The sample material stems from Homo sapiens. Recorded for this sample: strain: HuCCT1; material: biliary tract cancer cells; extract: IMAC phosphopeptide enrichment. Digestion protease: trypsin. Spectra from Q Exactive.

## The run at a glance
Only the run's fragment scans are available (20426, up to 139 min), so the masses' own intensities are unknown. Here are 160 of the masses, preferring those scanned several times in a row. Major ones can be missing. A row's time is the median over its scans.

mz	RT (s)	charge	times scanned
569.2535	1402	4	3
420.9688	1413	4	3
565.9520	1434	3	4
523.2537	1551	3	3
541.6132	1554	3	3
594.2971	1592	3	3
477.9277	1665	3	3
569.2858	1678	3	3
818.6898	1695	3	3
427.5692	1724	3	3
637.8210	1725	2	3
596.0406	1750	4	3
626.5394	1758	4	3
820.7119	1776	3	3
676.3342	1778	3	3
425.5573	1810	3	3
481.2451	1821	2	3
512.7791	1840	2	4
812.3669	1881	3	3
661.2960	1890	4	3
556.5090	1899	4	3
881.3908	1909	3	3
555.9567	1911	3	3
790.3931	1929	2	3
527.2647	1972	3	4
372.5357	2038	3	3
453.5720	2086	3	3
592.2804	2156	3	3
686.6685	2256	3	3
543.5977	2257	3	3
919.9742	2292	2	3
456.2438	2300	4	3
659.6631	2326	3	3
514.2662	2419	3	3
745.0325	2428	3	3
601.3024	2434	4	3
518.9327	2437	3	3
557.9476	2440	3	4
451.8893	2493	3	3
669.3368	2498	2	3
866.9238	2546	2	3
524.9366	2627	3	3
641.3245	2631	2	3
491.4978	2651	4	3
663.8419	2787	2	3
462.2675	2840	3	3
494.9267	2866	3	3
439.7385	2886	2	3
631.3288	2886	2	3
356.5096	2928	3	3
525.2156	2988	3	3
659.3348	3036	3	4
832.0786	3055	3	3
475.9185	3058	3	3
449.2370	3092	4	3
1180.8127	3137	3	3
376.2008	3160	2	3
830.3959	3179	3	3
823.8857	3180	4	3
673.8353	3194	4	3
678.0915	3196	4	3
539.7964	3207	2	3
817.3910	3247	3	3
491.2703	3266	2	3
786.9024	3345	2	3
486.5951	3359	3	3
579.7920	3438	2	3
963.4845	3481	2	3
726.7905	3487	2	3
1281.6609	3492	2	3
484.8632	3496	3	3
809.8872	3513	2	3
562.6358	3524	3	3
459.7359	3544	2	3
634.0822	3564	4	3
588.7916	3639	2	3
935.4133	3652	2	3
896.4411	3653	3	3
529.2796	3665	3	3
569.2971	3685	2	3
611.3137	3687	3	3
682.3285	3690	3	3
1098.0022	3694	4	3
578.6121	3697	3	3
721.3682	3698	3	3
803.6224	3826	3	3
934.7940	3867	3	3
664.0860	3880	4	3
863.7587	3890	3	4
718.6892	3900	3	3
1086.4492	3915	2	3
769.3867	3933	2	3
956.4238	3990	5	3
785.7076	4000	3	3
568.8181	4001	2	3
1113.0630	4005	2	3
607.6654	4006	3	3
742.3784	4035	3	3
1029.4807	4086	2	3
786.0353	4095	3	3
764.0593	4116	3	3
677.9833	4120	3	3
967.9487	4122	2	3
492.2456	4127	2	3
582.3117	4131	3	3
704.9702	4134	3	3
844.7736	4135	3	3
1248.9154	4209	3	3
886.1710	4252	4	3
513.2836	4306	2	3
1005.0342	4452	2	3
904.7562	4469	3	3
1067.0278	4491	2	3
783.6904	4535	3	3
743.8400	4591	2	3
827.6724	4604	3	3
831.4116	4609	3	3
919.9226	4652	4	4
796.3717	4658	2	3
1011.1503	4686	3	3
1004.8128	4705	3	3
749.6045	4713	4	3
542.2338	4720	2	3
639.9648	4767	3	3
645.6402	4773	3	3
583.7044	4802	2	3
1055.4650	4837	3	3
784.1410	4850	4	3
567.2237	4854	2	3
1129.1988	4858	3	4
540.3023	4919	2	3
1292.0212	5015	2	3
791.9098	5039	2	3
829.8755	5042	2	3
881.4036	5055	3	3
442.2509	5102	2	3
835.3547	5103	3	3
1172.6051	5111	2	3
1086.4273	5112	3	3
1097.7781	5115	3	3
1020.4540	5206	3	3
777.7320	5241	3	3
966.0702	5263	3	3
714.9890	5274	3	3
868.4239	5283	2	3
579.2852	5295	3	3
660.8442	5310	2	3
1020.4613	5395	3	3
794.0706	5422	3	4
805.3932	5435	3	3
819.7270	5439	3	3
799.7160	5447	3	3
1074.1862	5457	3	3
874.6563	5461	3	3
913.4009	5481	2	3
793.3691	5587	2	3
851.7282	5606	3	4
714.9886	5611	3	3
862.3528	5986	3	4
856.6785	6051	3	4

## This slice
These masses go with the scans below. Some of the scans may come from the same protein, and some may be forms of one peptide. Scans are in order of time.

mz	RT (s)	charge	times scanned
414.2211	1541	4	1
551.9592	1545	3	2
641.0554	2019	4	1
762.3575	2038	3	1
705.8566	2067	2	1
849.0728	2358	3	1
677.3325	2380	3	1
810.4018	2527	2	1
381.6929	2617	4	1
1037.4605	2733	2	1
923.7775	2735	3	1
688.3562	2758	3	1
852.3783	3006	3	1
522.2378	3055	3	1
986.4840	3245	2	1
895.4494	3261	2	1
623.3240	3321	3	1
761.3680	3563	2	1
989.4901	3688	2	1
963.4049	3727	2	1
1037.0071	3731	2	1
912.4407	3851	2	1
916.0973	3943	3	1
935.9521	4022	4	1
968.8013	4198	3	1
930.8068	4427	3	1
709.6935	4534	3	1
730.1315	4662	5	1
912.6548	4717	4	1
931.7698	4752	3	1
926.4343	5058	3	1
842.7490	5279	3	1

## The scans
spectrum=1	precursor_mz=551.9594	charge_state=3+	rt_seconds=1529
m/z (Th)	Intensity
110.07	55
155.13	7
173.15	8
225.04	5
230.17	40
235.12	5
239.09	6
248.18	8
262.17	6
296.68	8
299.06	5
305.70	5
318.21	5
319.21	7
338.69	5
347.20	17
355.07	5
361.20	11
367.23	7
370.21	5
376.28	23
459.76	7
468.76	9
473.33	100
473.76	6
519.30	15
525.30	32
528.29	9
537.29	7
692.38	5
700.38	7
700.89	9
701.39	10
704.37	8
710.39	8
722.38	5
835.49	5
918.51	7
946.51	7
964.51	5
Best candidate: (+229.16)-HRS(+79.97)EPQHPK(+229.16) 0.99
Ion assignments:
- 110.07: immonium H
- 230.17: tag ion
- 235.12: internal-HP
- 262.17: b2(2+)
- 296.68: b3-H3PO4(2+)
- 305.70: y3(2+)
- 361.20: b4-H3PO4(2+)
- 367.23: b1
- 376.28: y1
- 473.33: y2
- 473.76: b6-H3PO4(2+)
- 519.30: p-H3PO4(3+)
- 835.49: y5
- 946.51: b6-H3PO4

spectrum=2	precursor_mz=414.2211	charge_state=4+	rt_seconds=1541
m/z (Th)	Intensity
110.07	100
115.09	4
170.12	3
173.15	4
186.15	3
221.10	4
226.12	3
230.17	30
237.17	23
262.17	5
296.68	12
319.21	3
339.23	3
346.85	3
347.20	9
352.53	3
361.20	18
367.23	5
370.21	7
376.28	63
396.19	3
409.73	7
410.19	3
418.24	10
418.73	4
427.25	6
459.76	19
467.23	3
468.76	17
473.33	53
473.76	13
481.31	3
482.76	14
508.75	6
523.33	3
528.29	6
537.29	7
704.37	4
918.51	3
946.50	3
Same neutral mass as scan 1, in a different charge state and at about the same time. Recurring here: that scan's b1, b2(2+), y1 and y2.
Best candidate: (+229.16)-HRS(+79.97)EPQHPK(+229.16) 0.99
Ion assignments:
- 110.07: immonium H
- 226.12: internal-PQ
- 230.17: tag ion
- 237.17: y2(2+)
- 262.17: b2(2+)
- 296.68: b3-H3PO4(2+)
- 339.23: a1
- 361.20: b4-H3PO4(2+)
- 367.23: b1
- 376.28: y1
- 409.73: b5-H3PO4(2+)
- 410.19: b4(2+)
- 473.33: y2
- 473.76: b6-H3PO4(2+)
- 523.33: b2
- 946.50: b6-H3PO4

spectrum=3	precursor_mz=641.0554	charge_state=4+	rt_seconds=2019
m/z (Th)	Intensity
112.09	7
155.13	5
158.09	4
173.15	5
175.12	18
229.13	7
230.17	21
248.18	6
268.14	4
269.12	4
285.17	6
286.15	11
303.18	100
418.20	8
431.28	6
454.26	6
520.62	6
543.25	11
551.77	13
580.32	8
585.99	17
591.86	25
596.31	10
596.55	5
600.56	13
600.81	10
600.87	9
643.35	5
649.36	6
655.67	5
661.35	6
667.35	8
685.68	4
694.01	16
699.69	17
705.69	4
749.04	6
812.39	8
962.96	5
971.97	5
Best candidate: (+229.16)-S(+79.97)RSC(+57.02)REDQK(+229.16)PVM(+15.99)DDQR 0.55; or (+229.16)-SRS(+79.97)C(+57.02)REDQK(+229.16)PVM(+15.99)DDQR 0.35
The fragments leave the site open.
Ion assignments, assuming the first:
- 112.09: immonium R-NH3
- 158.09: y1-NH3
- 175.12: y1
- 230.17: tag ion
- 285.17: y2-H2O
- 286.15: y2-NH3
- 303.18: y2
- 418.20: y3
- 551.77: b7-H3PO4(2+)
- 812.39: y7-CH4SO

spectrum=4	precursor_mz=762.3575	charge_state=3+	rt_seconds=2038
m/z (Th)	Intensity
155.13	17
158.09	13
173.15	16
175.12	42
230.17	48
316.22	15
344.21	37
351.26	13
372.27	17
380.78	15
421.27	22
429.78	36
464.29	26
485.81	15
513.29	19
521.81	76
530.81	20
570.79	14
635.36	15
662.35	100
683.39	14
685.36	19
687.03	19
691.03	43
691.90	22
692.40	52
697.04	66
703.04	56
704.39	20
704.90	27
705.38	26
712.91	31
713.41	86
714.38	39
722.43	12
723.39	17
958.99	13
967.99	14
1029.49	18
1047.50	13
Best candidate: (+229.16)-K(+229.16)RDS(+79.97)DAGSST(+79.97)PTTSTR 0.55; or (+229.16)-K(+229.16)RDS(+79.97)DAGSS(+79.97)TPTTSTR 0.15; or (+229.16)-K(+229.16)RDS(+79.97)DAGS(+79.97)STPTTSTR 0.15; or none of these 0.15
The fragments leave the site open.
Ion assignments, assuming the first:
- 158.09: y1-NH3
- 175.12: y1
- 230.17: tag ion
- 372.27: b2(2+)
- 421.27: b3-NH3(2+)
- 429.78: b3(2+)
- 464.29: b4-H3PO4(2+)
- 521.81: b5-H3PO4(2+)
- 570.79: b5(2+)
- 662.35: y6
- 1047.50: y11-H3PO4

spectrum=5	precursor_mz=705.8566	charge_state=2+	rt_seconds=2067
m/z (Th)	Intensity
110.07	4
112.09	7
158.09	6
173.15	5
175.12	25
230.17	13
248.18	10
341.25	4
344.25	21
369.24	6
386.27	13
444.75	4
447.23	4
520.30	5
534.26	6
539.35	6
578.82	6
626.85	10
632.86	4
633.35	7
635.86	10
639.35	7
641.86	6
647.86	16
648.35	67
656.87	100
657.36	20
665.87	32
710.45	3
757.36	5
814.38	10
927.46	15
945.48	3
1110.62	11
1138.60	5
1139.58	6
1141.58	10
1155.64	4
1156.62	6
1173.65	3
Best candidate: (+229.16)-RLGPGS(+79.97)SGGSAR 0.90; or (+229.16)-RLGPGSS(+79.97)GGSAR 0.05
The fragments leave the site open.
Ion assignments, assuming the first:
- 112.09: immonium R-NH3
- 158.09: y1-NH3
- 175.12: y1
- 230.17: tag ion
- 386.27: b1
- 447.23: y5
- 534.26: y6
- 539.35: b3-NH3
- 656.87: p-H3PO4(2+)
- 710.45: b5
- 757.36: y9-H3PO4
- 814.38: y10-H3PO4
- 927.46: y11-H3PO4

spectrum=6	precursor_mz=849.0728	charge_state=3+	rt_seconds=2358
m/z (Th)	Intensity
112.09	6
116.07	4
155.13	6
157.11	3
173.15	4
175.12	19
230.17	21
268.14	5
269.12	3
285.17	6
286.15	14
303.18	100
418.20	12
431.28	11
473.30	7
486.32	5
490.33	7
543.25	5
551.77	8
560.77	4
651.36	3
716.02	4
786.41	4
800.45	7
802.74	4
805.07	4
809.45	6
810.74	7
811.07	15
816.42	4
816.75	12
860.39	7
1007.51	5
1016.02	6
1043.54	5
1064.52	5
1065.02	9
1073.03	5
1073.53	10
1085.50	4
Best candidate: (+229.16)-SRS(+79.97)C(+57.02)REDQK(+229.16)PVMDDQR 0.85; or (+229.16)-S(+79.97)RSC(+57.02)REDQK(+229.16)PVMDDQR 0.05
The fragments leave the site open.
Ion assignments, assuming the first:
- 112.09: immonium R-NH3
- 157.11: y1-H2O
- 175.12: y1
- 230.17: tag ion
- 285.17: y2-H2O
- 286.15: y2-NH3
- 303.18: y2
- 418.20: y3
- 473.30: b2
- 486.32: internal-QK(+229.16)
- 551.77: b7-H3PO4(2+)
- 816.42: p-H3PO4(3+)
- 860.39: y7
- 1073.03: b14-H3PO4(2+)
- 1073.53: b14-H3PO4(2+) isotope

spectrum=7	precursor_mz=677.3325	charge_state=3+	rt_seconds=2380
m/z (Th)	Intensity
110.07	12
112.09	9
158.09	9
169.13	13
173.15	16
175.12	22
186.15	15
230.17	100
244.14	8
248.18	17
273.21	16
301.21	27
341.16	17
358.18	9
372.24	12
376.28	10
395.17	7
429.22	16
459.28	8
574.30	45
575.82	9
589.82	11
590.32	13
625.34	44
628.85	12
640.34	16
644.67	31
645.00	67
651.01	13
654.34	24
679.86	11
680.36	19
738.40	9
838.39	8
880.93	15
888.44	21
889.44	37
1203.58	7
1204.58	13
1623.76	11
Best candidate: (+229.16)-AASDSC(+57.02)K(+229.16)EPVANS(+79.97)R 0.99
Ion assignments:
- 112.09: immonium R-NH3
- 158.09: y1-NH3
- 175.12: y1
- 230.17: tag ion
- 244.14: y2-H3PO4
- 273.21: a1
- 301.21: b1
- 358.18: y3-H3PO4
- 372.24: b2
- 429.22: y4-H3PO4
- 459.28: b3
- 574.30: b4
- 589.82: b7(2+)
- 590.32: b7(2+) isotope
- 625.34: y6-H3PO4
- 644.67: p-H3PO4(3+)
- 645.00: p-H3PO4(3+) isotope
- 654.34: b8(2+)
- 679.86: y10-H3PO4(2+)

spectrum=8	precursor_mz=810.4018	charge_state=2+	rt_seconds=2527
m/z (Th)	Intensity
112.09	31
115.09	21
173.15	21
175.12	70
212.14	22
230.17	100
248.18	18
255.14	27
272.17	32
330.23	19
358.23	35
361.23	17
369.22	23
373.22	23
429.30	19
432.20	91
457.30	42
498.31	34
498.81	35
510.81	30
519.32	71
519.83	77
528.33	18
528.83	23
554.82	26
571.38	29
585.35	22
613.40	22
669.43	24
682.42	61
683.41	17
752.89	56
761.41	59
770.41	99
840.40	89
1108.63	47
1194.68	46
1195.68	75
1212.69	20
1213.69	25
Best candidate: (+229.16)-GAVRS(+79.97)PPVDC(+57.02)PR 0.99
Ion assignments:
- 112.09: immonium R-NH3
- 175.12: y1
- 230.17: tag ion
- 255.14: y2-NH3
- 272.17: y2
- 330.23: a2
- 358.23: b2
- 429.30: a3
- 432.20: y3
- 457.30: b3
- 613.40: b4
- 682.42: b5-H3PO4
- 761.41: p-H3PO4(2+)
- 840.40: y7

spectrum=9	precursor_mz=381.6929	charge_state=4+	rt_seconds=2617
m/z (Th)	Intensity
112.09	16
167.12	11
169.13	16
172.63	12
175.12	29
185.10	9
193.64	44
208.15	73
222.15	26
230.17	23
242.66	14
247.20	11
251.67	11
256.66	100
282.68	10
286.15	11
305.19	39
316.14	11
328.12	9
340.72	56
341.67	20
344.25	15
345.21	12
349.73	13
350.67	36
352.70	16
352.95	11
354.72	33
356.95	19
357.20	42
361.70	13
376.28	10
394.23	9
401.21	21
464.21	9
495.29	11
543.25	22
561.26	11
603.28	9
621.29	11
Best candidate: unknown

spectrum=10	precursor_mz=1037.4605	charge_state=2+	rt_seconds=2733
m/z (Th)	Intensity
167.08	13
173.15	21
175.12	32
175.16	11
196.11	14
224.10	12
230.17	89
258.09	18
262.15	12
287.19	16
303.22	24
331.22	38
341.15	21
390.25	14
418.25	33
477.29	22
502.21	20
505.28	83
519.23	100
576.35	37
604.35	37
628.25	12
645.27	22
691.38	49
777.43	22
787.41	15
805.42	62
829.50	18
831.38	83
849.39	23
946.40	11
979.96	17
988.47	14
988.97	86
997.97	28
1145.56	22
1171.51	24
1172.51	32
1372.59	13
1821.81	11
Best candidate: (+229.16)-TSSVSNPQDSVGS(+79.97)PC(+57.02)SR 0.98
Ion assignments:
- 175.12: y1
- 230.17: tag ion
- 258.09: internal-PC(+57.02)
- 262.15: y2
- 303.22: a1
- 331.22: b1
- 341.15: internal-PQD
- 390.25: a2
- 418.25: b2
- 477.29: a3
- 502.21: y4-NH3
- 505.28: b3
- 519.23: y4
- 576.35: a4
- 604.35: b4
- 645.27: y6-H3PO4
- 691.38: b5
- 777.43: a6
- 787.41: b6-H2O
- 805.42: b6
- 831.38: y8-H3PO4
- 946.40: y9-H3PO4
- 988.47: p-H3PO4(2+)
- 1145.56: b9
- 1171.51: y11-H3PO4
- 1172.51: y11-H3PO4 isotope
- 1372.59: y13-H3PO4

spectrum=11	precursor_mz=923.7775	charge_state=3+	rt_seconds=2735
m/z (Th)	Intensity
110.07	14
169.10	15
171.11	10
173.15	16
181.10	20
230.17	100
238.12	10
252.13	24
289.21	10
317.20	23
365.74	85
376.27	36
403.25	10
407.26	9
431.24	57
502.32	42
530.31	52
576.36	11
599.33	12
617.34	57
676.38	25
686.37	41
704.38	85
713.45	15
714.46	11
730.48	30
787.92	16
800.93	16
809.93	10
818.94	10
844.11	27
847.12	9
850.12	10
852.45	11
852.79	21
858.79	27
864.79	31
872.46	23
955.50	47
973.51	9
Best candidate: (+229.16)-SNVSSPAT(+79.97)PTASSSSSTT(+79.97)PTRK(+229.16) 0.25; or (+229.16)-SNVSSPATPTASSSS(+79.97)STT(+79.97)PTRK(+229.16) 0.05; or (+229.16)-SNVSSPATPTASS(+79.97)SSSTT(+79.97)PTRK(+229.16) 0.05; or (+229.16)-SNVSSPATPTAS(+79.97)SSSSTT(+79.97)PTRK(+229.16) 0.05; or none of these 0.60
The fragments leave the site open.
Ion assignments, assuming the first:
- 169.10: internal-PA
- 230.17: tag ion
- 289.21: a1
- 317.20: b1
- 365.74: y4(2+)
- 376.27: y1
- 403.25: a2
- 407.26: y5-H3PO4(2+)
- 431.24: b2
- 502.32: a3
- 530.31: b3
- 599.33: b4-H2O
- 617.34: b4
- 676.38: a5
- 686.37: b5-H2O
- 704.38: b5
- 713.45: y4-NH3
- 730.48: y4
- 809.93: y14-H3PO4(2+)
- 872.46: b7
- 955.50: b8-H3PO4

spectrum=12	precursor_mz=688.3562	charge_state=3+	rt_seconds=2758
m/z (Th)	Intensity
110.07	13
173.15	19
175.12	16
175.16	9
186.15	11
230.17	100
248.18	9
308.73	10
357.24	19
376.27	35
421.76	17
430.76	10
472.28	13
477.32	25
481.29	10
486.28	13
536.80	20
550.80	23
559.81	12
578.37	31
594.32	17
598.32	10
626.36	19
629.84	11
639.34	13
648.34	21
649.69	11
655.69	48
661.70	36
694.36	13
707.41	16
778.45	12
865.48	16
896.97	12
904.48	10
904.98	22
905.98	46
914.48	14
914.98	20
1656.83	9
Best candidate: (+229.16)-GK(+229.16)S(+79.97)EEESAETTK(+229.16) 0.99
Ion assignments:
- 230.17: tag ion
- 357.24: b3-H3PO4(2+)
- 376.27: y1
- 421.76: b4-H3PO4(2+)
- 477.32: y2
- 486.28: b5-H3PO4(2+)
- 550.80: b6-H3PO4(2+)
- 578.37: y3
- 594.32: b7-H3PO4(2+)
- 629.84: b8-H3PO4(2+)
- 655.69: p-H3PO4(3+)
- 694.36: b9-H3PO4(2+)
- 707.41: y4
- 778.45: y5
- 865.48: y6

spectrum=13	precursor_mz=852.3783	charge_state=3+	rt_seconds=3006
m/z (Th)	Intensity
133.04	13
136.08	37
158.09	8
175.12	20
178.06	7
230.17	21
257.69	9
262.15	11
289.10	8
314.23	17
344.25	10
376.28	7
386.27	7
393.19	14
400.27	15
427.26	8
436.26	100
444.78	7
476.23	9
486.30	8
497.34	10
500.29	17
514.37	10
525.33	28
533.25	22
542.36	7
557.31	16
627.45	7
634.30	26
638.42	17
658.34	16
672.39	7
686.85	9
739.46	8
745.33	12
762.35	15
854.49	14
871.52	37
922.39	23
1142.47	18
Best candidate: (+229.16)-RGVITDQNSDGYC(+57.02)QTGT(+79.97)MSR 0.95
Ion assignments:
- 133.04: immonium C(cam)
- 136.08: immonium Y
- 158.09: y1-NH3
- 175.12: y1
- 230.17: tag ion
- 262.15: y2
- 289.10: internal-C(+57.02)Q
- 386.27: b1
- 393.19: y3
- 427.26: b6-H2O(2+)
- 436.26: b6(2+)
- 476.23: y4-H3PO4
- 500.29: b7(2+)
- 514.37: a3
- 525.33: b3-NH3
- 533.25: y5-H3PO4
- 542.36: b3
- 557.31: b8(2+)
- 634.30: y6-H3PO4
- 638.42: b4-NH3
- 658.34: b10(2+)
- 686.85: b11(2+)
- 739.46: b5-NH3
- 762.35: y7-H3PO4
- 854.49: b6-NH3
- 871.52: b6
- 922.39: y8-H3PO4
- 1142.47: y10-H3PO4

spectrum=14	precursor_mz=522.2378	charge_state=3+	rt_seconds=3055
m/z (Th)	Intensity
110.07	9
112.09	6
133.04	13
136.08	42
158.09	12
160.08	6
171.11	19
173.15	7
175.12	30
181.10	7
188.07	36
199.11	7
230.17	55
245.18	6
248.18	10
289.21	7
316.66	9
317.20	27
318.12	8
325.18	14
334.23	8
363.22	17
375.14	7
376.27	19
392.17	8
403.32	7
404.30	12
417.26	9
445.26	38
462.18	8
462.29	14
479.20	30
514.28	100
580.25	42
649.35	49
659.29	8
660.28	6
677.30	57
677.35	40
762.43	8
Best candidate: (+229.16)-SQS(+79.97)YIPTSGC(+57.02)R 0.98
Ion assignments:
- 112.09: immonium R-NH3
- 133.04: immonium C(cam)
- 136.08: immonium Y
- 158.09: y1-NH3
- 171.11: internal-PT-CO
- 175.12: y1
- 181.10: internal-PT-H2O
- 199.11: internal-PT
- 230.17: tag ion
- 289.21: a1
- 317.20: b1
- 318.12: y2-NH3
- 375.14: y3-NH3
- 392.17: y3
- 417.26: a2
- 445.26: b2
- 462.18: y4-NH3
- 479.20: y4
- 514.28: b3-H3PO4
- 580.25: y5
- 659.29: y6-H2O
- 660.28: y6-NH3
- 677.30: y6
- 677.35: b4-H3PO4

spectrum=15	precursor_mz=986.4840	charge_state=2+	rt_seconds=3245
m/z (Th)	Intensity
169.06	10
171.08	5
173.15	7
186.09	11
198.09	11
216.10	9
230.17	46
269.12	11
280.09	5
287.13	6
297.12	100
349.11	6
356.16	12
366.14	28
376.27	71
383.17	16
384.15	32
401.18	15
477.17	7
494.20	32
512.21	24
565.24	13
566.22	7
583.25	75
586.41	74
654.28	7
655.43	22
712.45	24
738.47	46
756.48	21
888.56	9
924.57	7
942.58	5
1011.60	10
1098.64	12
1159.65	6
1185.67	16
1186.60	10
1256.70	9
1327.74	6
Best candidate: not identified

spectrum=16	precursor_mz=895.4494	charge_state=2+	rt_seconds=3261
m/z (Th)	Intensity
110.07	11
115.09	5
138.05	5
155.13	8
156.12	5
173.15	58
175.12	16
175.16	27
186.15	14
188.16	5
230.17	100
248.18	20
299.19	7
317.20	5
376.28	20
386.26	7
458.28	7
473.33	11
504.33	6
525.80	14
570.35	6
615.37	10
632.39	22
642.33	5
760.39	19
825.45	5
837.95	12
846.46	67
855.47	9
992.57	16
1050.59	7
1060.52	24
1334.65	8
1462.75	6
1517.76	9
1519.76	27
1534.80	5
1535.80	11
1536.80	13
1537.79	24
Best candidate: (+229.16)-S(+79.97)VEDRFDQQK(+229.16) 0.90
Ion assignments:
- 230.17: tag ion
- 376.28: y1
- 504.33: y2
- 525.80: y6(2+)
- 615.37: y3-NH3
- 632.39: y3
- 642.33: b4-H3PO4
- 846.46: p-H3PO4(2+)
- 1050.59: y6
- 1060.52: b7-H3PO4

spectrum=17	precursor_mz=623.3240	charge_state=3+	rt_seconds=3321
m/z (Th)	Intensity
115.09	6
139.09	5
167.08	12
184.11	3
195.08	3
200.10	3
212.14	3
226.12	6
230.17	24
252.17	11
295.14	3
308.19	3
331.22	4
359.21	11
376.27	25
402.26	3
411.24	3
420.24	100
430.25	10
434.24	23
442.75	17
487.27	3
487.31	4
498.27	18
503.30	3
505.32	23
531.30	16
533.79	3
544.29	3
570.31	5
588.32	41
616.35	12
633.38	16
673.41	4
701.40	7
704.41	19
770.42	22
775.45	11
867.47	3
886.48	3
Best candidate: (+229.16)-EATGLS(+79.97)PQAAQEK(+229.16) 0.99
Ion assignments:
- 200.10: internal-QA
- 226.12: internal-PQ
- 230.17: tag ion
- 308.19: y3-H2O(2+)
- 331.22: a1
- 359.21: b1
- 376.27: y1
- 402.26: a2
- 430.25: b2
- 487.31: y2-H2O
- 503.30: a3
- 505.32: y2
- 531.30: b3
- 570.31: b4-H2O
- 588.32: b4
- 616.35: y3-NH3
- 633.38: y3
- 673.41: a5
- 701.40: b5
- 704.41: y4
- 770.42: b6-H3PO4
- 775.45: y5
- 867.47: b7-H3PO4
- 886.48: y6-NH3

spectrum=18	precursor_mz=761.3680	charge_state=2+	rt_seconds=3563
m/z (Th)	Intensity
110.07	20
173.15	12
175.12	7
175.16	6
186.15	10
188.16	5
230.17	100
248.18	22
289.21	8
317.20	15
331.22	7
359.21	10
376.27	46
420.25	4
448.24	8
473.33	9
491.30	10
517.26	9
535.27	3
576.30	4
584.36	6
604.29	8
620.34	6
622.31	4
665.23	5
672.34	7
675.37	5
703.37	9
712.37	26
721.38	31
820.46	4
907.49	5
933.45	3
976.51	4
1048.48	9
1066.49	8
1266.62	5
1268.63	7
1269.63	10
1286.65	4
Best candidate: (+229.16)-SMS(+79.97)SVTEDK(+229.16) 0.60; or (+229.16)-SMSS(+79.97)VTEDK(+229.16) 0.35
The fragments leave the site open.
Ion assignments, assuming the first:
- 230.17: tag ion
- 289.21: a1
- 317.20: b1
- 376.27: y1
- 420.25: a2
- 448.24: b2
- 491.30: y2
- 517.26: b3-H3PO4
- 604.29: b4-H3PO4
- 620.34: y3
- 703.37: b5-H3PO4
- 712.37: p-H3PO4(2+)
- 820.46: y5
- 907.49: y6
- 933.45: b7-H3PO4
- 976.51: y7-H3PO4
- 1048.48: b8-H3PO4

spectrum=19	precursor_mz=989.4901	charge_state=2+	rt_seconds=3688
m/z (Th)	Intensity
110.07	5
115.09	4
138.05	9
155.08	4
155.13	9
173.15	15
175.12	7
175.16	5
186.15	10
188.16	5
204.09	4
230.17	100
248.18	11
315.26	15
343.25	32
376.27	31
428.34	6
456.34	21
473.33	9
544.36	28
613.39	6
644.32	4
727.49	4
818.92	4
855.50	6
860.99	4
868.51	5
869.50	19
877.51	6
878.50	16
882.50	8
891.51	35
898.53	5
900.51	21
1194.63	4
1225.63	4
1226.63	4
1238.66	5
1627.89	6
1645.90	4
Best candidate: (+229.16)-LITS(+79.97)EEERS(+79.97)PAK(+229.16) 0.55; or (+229.16)-LIT(+79.97)SEEERS(+79.97)PAK(+229.16) 0.40
The fragments leave the site open.
Ion assignments, assuming the first:
- 230.17: tag ion
- 315.26: a1
- 343.25: b1
- 376.27: y1
- 428.34: a2
- 456.34: b2
- 544.36: y3
- 613.39: y4-H3PO4
- 898.53: y6-H3PO4

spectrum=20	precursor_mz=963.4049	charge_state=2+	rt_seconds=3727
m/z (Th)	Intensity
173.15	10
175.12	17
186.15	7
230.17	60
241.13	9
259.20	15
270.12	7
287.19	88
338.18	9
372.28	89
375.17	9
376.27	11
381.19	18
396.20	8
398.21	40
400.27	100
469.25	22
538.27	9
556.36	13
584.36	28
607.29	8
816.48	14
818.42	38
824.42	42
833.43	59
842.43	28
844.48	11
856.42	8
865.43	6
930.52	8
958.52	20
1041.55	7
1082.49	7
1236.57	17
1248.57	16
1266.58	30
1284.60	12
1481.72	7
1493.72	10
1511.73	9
Best candidate: (+229.16)-GLPSPYNM(+15.99)SS(+79.97)APGS(+79.97)R 0.60; or (+229.16)-GLPSPYNM(+15.99)S(+79.97)SAPGS(+79.97)R 0.40
The fragments leave the site open.
Ion assignments, assuming the first:
- 175.12: y1
- 230.17: tag ion
- 259.20: a1
- 287.19: b1
- 372.28: a2
- 375.17: internal-PYN
- 398.21: y4-H3PO4
- 400.27: b2
- 469.25: y5-H3PO4
- 556.36: a4
- 584.36: b4
- 816.48: a6
- 844.48: b6
- 930.52: a7
- 958.52: b7
- 1041.55: b8-CH4SO

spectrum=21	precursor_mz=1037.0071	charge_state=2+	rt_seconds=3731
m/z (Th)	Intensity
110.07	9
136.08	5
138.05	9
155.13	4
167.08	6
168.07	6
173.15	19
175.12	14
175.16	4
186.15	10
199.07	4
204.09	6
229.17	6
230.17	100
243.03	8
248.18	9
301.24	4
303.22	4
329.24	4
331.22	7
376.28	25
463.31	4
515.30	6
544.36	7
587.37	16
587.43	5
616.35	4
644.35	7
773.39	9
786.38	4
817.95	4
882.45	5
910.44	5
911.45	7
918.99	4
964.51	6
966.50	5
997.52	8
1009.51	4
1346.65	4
Best candidate: (+229.16)-VGEEEHVY(+79.97)SFPNK(+229.16) 0.70; or (+229.16)-VGEEEHVYS(+79.97)FPNK(+229.16) 0.30
The fragments leave the site open.
Ion assignments, assuming the first:
- 110.07: immonium H
- 136.08: immonium Y
- 230.17: tag ion
- 301.24: a1
- 329.24: b1
- 376.28: y1
- 515.30: b3
- 587.37: y3
- 616.35: a4
- 644.35: b4
- 773.39: b5
- 882.45: a6
- 910.44: b6
- 1009.51: b7

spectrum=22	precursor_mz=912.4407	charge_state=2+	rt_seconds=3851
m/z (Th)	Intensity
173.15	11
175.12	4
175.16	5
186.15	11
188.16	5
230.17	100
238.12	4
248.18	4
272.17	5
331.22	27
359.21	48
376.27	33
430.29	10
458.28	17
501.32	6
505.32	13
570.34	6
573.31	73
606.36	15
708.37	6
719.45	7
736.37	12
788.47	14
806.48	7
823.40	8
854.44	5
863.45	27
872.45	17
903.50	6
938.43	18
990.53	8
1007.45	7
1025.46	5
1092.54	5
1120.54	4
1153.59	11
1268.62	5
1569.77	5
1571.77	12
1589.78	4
Best candidate: (+229.16)-EVDYSDS(+79.97)LTEK(+229.16) 0.99
Ion assignments:
- 230.17: tag ion
- 331.22: a1
- 359.21: b1
- 376.27: y1
- 430.29: a2
- 458.28: b2
- 505.32: y2
- 573.31: b3
- 606.36: y3
- 708.37: a4
- 719.45: y4
- 736.37: b4
- 788.47: y5-H3PO4
- 823.40: b5
- 863.45: p-H3PO4(2+)
- 903.50: y6-H3PO4
- 938.43: b6
- 990.53: y7-H3PO4
- 1007.45: b7-H3PO4
- 1120.54: b8-H3PO4
- 1153.59: y8-H3PO4
- 1268.62: y9-H3PO4

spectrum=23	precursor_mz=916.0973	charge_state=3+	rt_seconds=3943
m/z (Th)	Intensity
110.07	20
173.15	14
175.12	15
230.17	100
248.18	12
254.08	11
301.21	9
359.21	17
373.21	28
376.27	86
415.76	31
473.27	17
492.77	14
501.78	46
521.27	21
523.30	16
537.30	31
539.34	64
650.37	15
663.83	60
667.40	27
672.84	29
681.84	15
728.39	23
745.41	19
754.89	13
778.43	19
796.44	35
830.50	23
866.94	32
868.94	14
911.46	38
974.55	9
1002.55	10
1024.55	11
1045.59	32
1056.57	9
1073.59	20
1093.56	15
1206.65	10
Best candidate: (+229.16)-RTGSNISGASS(+79.97)DIS(+79.97)LDEQYK(+229.16) 0.65; or (+229.16)-RTGSNISGAS(+79.97)SDIS(+79.97)LDEQYK(+229.16) 0.35
The fragments leave the site open.
Ion assignments, assuming the first:
- 230.17: tag ion
- 373.21: b5(2+)
- 376.27: y1
- 473.27: b7(2+)
- 492.77: b8-H2O(2+)
- 501.78: b8(2+)
- 537.30: b9(2+)
- 539.34: y2
- 650.37: y3-NH3
- 667.40: y3
- 672.84: b12-H3PO4(2+)
- 728.39: b5-NH3
- 745.41: b5
- 778.43: y4-H2O
- 796.44: y4
- 911.46: y5
- 974.55: a8
- 1002.55: b8
- 1024.55: y6
- 1045.59: a9
- 1056.57: b9-NH3
- 1073.59: b9
- 1093.56: y7-H3PO4
- 1206.65: y8-H3PO4

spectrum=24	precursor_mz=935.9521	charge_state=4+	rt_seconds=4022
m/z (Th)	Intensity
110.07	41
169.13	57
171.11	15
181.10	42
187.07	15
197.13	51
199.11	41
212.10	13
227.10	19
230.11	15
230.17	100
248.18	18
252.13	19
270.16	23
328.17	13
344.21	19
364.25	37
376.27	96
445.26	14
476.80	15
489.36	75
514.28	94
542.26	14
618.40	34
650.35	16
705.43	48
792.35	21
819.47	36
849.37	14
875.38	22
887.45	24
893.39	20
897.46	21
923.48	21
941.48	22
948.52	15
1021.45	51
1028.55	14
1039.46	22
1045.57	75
Best candidate: (+229.16)-NTS(+79.97)PTTQPTASGAGAPVMTGAGESTNPENSELK(+229.16) 0.90
Ion assignments:
- 169.13: internal-PV-CO
- 171.11: internal-PT-CO
- 181.10: internal-PT-H2O
- 187.07: internal-GE
- 197.13: internal-PV
- 199.11: internal-PT
- 212.10: internal-NP
- 227.10: internal-PE
- 230.11: internal-TQ
- 230.17: tag ion
- 328.17: internal-PVM
- 344.21: b1
- 376.27: y1
- 445.26: b2
- 489.36: y2
- 514.28: b3-H3PO4
- 618.40: y3
- 705.43: y4
- 792.35: b5-H2O
- 819.47: y5
- 893.39: b6-H2O
- 941.48: b7-H3PO4
- 948.52: y6
- 1021.45: b7-H2O
- 1028.55: y7-NH3
- 1039.46: b7
- 1045.57: y7

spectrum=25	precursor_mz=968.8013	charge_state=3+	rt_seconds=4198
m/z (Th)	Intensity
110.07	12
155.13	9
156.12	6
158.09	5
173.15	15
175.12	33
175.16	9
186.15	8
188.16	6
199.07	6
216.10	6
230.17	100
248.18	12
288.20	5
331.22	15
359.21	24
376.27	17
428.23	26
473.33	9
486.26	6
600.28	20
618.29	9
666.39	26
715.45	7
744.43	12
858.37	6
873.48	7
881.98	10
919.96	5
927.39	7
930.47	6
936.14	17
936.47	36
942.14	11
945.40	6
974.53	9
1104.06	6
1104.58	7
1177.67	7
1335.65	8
Best candidate: (+229.16)-ES(+79.97)GDEESVSQTDK(+229.16)TELQNTLR 0.75; or (+229.16)-ESGDEES(+79.97)VSQTDK(+229.16)TELQNTLR 0.20
The fragments leave the site open.
Ion assignments, assuming the first:
- 158.09: y1-NH3
- 175.12: y1
- 216.10: internal-SQ
- 230.17: tag ion
- 288.20: y2
- 331.22: a1
- 359.21: b1
- 428.23: b2-H3PO4
- 486.26: y4-NH3
- 600.28: b4-H3PO4
- 666.39: y9(2+)
- 744.43: y6
- 858.37: b6-H3PO4
- 873.48: y7
- 881.98: y13(2+)
- 936.14: p-H3PO4(3+)
- 936.47: p-H3PO4(3+) isotope
- 945.40: b7-H3PO4
- 974.53: y8
- 1104.06: y17(2+)

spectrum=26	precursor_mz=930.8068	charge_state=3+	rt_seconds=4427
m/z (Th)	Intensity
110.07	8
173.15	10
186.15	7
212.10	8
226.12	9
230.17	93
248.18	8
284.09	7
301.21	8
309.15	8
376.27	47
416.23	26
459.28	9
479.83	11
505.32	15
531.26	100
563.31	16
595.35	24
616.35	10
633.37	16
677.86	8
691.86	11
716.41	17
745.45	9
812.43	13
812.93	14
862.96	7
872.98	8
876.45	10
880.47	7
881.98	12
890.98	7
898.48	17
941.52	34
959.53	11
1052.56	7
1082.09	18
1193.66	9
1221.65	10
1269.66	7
Best candidate: (+229.16)-ADDPLRLDQELQQPQT(+79.97)QEK(+229.16) 0.99
Ion assignments:
- 226.12: internal-QP
- 230.17: tag ion
- 301.21: b1
- 376.27: y1
- 416.23: b2
- 505.32: y2
- 531.26: b3
- 563.31: b8(2+)
- 595.35: internal-PLRLD
- 616.35: y3-NH3
- 633.37: y3
- 691.86: b10(2+)
- 716.41: y4-H3PO4
- 812.43: b12(2+)
- 812.93: b12(2+) isotope
- 876.45: b13(2+)
- 880.47: b6-NH3
- 941.52: y6-H3PO4

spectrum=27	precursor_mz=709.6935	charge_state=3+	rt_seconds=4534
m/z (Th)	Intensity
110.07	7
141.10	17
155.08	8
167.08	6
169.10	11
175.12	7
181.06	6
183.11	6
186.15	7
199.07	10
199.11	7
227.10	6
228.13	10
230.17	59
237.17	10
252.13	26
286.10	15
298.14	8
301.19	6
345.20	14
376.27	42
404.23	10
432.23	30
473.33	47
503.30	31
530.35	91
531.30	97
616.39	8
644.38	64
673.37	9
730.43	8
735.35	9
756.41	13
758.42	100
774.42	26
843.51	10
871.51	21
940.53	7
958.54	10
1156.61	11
Best candidate: (+229.16)-DSVINLSES(+79.97)VEDGPK(+229.16) 0.90; or (+229.16)-DSVINLS(+79.97)ESVEDGPK(+229.16) 0.10
The fragments leave the site open.
Ion assignments, assuming the first:
- 155.08: internal-GP
- 228.13: internal-IN
- 230.17: tag ion
- 237.17: y2(2+)
- 345.20: b1
- 376.27: y1
- 404.23: a2
- 432.23: b2
- 473.33: y2
- 503.30: a3
- 530.35: y3
- 531.30: b3
- 616.39: a4
- 644.38: b4
- 730.43: a5
- 756.41: y5-H2O
- 758.42: b5
- 774.42: y5
- 843.51: a6
- 871.51: b6
- 940.53: b7-H2O
- 958.54: b7
- 1156.61: b9-H3PO4

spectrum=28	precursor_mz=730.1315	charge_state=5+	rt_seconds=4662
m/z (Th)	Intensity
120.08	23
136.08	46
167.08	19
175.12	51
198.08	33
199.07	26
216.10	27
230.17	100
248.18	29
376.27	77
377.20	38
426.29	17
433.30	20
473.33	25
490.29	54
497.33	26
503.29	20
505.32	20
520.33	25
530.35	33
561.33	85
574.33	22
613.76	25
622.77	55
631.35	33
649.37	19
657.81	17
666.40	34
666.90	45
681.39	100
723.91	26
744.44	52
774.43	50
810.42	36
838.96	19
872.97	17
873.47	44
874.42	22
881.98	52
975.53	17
Best candidate: (+229.16)-M(+15.99)LAES(+79.97)DES(+79.97)GDEESVSQTDK(+229.16)TELQNTLR 0.45; or (+229.16)-M(+15.99)LAES(+79.97)DESGDEES(+79.97)VSQTDK(+229.16)TELQNTLR 0.30; or (+229.16)-M(+15.99)LAES(+79.97)DESGDEESVS(+79.97)QTDK(+229.16)TELQNTLR 0.10; or (+229.16)-M(+15.99)LAESDES(+79.97)GDEES(+79.97)VSQTDK(+229.16)TELQNTLR 0.05
The fragments leave the site open.
Ion assignments, assuming the first:
- 175.12: y1
- 230.17: tag ion
- 377.20: b1
- 426.29: b2-CH4SO
- 490.29: b2
- 497.33: b3-CH4SO
- 503.29: y4
- 561.33: b3
- 631.35: y5
- 666.40: y9(2+)
- 666.90: y9(2+) isotope
- 723.91: y10(2+)
- 744.44: y6
- 774.43: y11(2+)
- 872.97: y13-H2O(2+)
- 873.47: y7
- 874.42: b6-H3PO4
- 881.98: y13(2+)

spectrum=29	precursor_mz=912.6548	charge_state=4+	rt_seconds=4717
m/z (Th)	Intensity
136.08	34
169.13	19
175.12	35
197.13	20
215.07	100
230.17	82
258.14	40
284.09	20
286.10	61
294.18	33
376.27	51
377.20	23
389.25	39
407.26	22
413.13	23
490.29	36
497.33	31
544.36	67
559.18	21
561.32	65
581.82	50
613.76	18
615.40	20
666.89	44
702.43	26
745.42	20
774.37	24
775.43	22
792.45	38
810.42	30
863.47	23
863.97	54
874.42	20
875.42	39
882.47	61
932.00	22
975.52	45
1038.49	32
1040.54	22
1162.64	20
Best candidate: (+229.16)-M(+15.99)LAESDES(+79.97)GDEES(+79.97)VSQTDK(+229.16)TELQN(+0.98)TLR 0.60; or none of these 0.40
Ion assignments:
- 175.12: y1
- 230.17: tag ion
- 377.20: b1
- 389.25: y3
- 490.29: b2
- 497.33: b3-CH4SO
- 561.32: b3
- 666.89: y9(2+)
- 745.42: y6
- 874.42: b6-H2O
- 882.47: y13(2+)
- 932.00: y14(2+)
- 975.52: y8

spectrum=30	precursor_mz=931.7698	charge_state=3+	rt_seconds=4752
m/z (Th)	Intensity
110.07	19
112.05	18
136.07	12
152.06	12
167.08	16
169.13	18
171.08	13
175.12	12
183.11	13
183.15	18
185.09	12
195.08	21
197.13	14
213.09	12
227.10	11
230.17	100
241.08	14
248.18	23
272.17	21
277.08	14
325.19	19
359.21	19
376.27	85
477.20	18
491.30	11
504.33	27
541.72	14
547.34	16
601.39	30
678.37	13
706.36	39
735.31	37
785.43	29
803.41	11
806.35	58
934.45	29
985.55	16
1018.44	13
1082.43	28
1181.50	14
Best candidate: (+229.16)-EC(+57.02)SEAM(+15.99)EVETSVISIDS(+79.97)PQK(+229.16) 0.98
Ion assignments:
- 230.17: tag ion
- 359.21: b1
- 376.27: y1
- 504.33: y2
- 601.39: y3
- 735.31: b4
- 785.43: y5-H3PO4
- 806.35: b5
- 985.55: y7-H3PO4
- 1018.44: b7-CH4SO
- 1082.43: b7
- 1181.50: b8

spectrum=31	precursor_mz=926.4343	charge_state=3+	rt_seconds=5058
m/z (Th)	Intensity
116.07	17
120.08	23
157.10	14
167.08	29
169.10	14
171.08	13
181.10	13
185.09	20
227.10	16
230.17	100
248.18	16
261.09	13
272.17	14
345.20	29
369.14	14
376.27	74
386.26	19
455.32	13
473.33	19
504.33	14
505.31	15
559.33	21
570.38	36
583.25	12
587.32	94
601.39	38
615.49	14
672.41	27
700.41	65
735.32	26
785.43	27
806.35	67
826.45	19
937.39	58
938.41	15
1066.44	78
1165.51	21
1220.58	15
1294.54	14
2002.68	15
Against scan 30, the neutral mass is about 16.01 Da lighter. Shared peaks include that scan's b4, b5, y1, y2 and y3. Shifted by that mass: scan 30's b7 to 1066.44, b8 to 1165.51.
Best candidate: (+229.16)-EC(+57.02)SEAMEVETSVISIDS(+79.97)PQK(+229.16) 0.85; or none of these 0.15
Ion assignments:
- 230.17: tag ion
- 376.27: y1
- 504.33: y2
- 601.39: y3
- 735.32: b4
- 785.43: y5-H3PO4
- 806.35: b5
- 937.39: b6
- 1066.44: b7
- 1165.51: b8
- 1294.54: b9

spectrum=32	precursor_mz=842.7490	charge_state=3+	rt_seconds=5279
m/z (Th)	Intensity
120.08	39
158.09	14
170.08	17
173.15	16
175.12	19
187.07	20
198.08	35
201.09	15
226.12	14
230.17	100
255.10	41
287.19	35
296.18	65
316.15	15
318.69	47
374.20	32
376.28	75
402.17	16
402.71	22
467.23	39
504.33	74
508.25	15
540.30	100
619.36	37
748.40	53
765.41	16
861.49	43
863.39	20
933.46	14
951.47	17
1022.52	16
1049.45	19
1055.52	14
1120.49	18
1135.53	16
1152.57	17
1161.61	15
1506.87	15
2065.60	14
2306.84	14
Best candidate: (+229.16)-GPSS(+79.97)PQGEAMVTDVLEDQK(+229.16) 0.80; or (+229.16)-GPS(+79.97)SPQGEAMVTDVLEDQK(+229.16) 0.15
The fragments leave the site open.
Ion assignments, assuming the first:
- 187.07: internal-GE
- 201.09: internal-EA
- 226.12: internal-PQ
- 230.17: tag ion
- 287.19: b1
- 316.15: internal-VTD
- 376.28: y1
- 504.33: y2
- 540.30: b4-H3PO4
- 619.36: y3
- 748.40: y4
- 765.41: b6-H3PO4
- 861.49: y5
- 863.39: b6
- 951.47: b8-H3PO4
- 1022.52: b9-H3PO4
- 1049.45: b8
- 1120.49: b9

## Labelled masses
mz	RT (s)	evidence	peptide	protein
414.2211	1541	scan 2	(+229.16)-HRS(+79.97)EPQHPK(+229.16)	PLEKHA2
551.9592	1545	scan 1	(+229.16)-HRS(+79.97)EPQHPK(+229.16)	PLEKHA2
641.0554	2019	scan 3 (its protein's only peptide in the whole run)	(+229.16)-S(+79.97)RSC(+57.02)REDQK(+229.16)PVM(+15.99)DDQR (site uncertain)	CD74 (rests on one peptide)
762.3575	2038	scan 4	(+229.16)-K(+229.16)RDS(+79.97)DAGSST(+79.97)PTTSTR (site uncertain)	SMARCA4
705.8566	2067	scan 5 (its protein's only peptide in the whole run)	(+229.16)-RLGPGS(+79.97)SGGSAR (site uncertain)	TMEM11 (rests on one peptide)
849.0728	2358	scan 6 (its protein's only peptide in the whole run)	(+229.16)-SRS(+79.97)C(+57.02)REDQK(+229.16)PVMDDQR (site uncertain)	CD74 (rests on one peptide)
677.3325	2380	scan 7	(+229.16)-AASDSC(+57.02)K(+229.16)EPVANS(+79.97)R	ZNF532
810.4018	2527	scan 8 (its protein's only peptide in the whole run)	(+229.16)-GAVRS(+79.97)PPVDC(+57.02)PR	CARMIL1 (rests on one peptide)
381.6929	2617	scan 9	unknown	-
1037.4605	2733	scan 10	(+229.16)-TSSVSNPQDSVGS(+79.97)PC(+57.02)SR	PXN
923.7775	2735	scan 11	(+229.16)-SNVSSPAT(+79.97)PTASSSSSTT(+79.97)PTRK(+229.16) (only a guess)	TP53BP1, if the peptide is right
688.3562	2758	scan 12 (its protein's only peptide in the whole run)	(+229.16)-GK(+229.16)S(+79.97)EEESAETTK(+229.16)	DDX18 (rests on one peptide)
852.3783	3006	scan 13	(+229.16)-RGVITDQNSDGYC(+57.02)QTGT(+79.97)MSR	DSP
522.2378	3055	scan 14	(+229.16)-SQS(+79.97)YIPTSGC(+57.02)R	PLEKHA2
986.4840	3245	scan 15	unknown	-
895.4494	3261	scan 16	(+229.16)-S(+79.97)VEDRFDQQK(+229.16)	DSP
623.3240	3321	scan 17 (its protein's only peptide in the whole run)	(+229.16)-EATGLS(+79.97)PQAAQEK(+229.16)	ZKSCAN1 (rests on one peptide)
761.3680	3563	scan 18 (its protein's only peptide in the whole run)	(+229.16)-SMS(+79.97)SVTEDK(+229.16) (site uncertain)	KRIT1 (rests on one peptide)
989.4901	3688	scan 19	(+229.16)-LITS(+79.97)EEERS(+79.97)PAK(+229.16) (site uncertain)	TP53BP1
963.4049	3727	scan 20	(+229.16)-GLPSPYNM(+15.99)SS(+79.97)APGS(+79.97)R (site uncertain)	DSP
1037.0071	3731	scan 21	(+229.16)-VGEEEHVY(+79.97)SFPNK(+229.16) (site uncertain)	PXN
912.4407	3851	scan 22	(+229.16)-EVDYSDS(+79.97)LTEK(+229.16)	SMARCA4
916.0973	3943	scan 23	(+229.16)-RTGSNISGASS(+79.97)DIS(+79.97)LDEQYK(+229.16) (site uncertain)	OSBP
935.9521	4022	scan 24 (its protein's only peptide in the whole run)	(+229.16)-NTS(+79.97)PTTQPTASGAGAPVMTGAGESTNPENSELK(+229.16)	GATA6 (rests on one peptide)
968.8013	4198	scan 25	(+229.16)-ES(+79.97)GDEESVSQTDK(+229.16)TELQNTLR (site uncertain)	OSBP
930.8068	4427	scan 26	(+229.16)-ADDPLRLDQELQQPQT(+79.97)QEK(+229.16)	TP53BP1
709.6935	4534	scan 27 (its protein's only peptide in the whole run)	(+229.16)-DSVINLSES(+79.97)VEDGPK(+229.16) (site uncertain)	MAN2A1 (rests on one peptide)
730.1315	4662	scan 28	(+229.16)-M(+15.99)LAES(+79.97)DES(+79.97)GDEESVSQTDK(+229.16)TELQNTLR (site uncertain)	OSBP
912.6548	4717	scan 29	(+229.16)-M(+15.99)LAESDES(+79.97)GDEES(+79.97)VSQTDK(+229.16)TELQN(+0.98)TLR (uncertain)	OSBP, if the peptide is right
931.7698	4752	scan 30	(+229.16)-EC(+57.02)SEAM(+15.99)EVETSVISIDS(+79.97)PQK(+229.16)	TP53BP1
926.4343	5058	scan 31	(+229.16)-EC(+57.02)SEAMEVETSVISIDS(+79.97)PQK(+229.16)	TP53BP1
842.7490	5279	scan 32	(+229.16)-GPSS(+79.97)PQGEAMVTDVLEDQK(+229.16) (site uncertain)	TP53BP1

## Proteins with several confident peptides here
- Scans 1, 2 and 14: 2 peptides of Pleckstrin homology domain-containing family A member 2 (PLEKHA2, Q9HB19). These scans cover residues 182-192 and 399-407 of its 425 residues.
- Scans 4 and 22: 2 peptides of SWI/SNF-related matrix-associated actin-dependent regulator of chromatin subfamily A member 4 (SMARCA4, P51532). These scans cover residues 1376-1386 and 1414-1429 of its 1647 residues.
- Scans 10 and 21: 2 peptides of Paxillin (PXN, P49023). These scans cover residues 94-123 of its 591 residues.
- Scans 13, 16 and 20: 3 peptides of Desmoplakin (DSP, P15924). These scans cover residues 45-64, 1127-1136 and 2812-2826 of its 2871 residues.
- Scans 19, 26, 30, 31 and 32: 4 peptides of TP53-binding protein 1 (TP53BP1, Q12888). These scans cover residues 711-730, 840-858, 1111-1129 and 1670-1681 of its 1972 residues. Scan 11 may belong here too.
- Scans 23, 25 and 28: 3 peptides of Oxysterol-binding protein 1 (OSBP, P22059). These scans cover residues 186-212 and 376-395 of its 807 residues. Scan 29 may belong here too.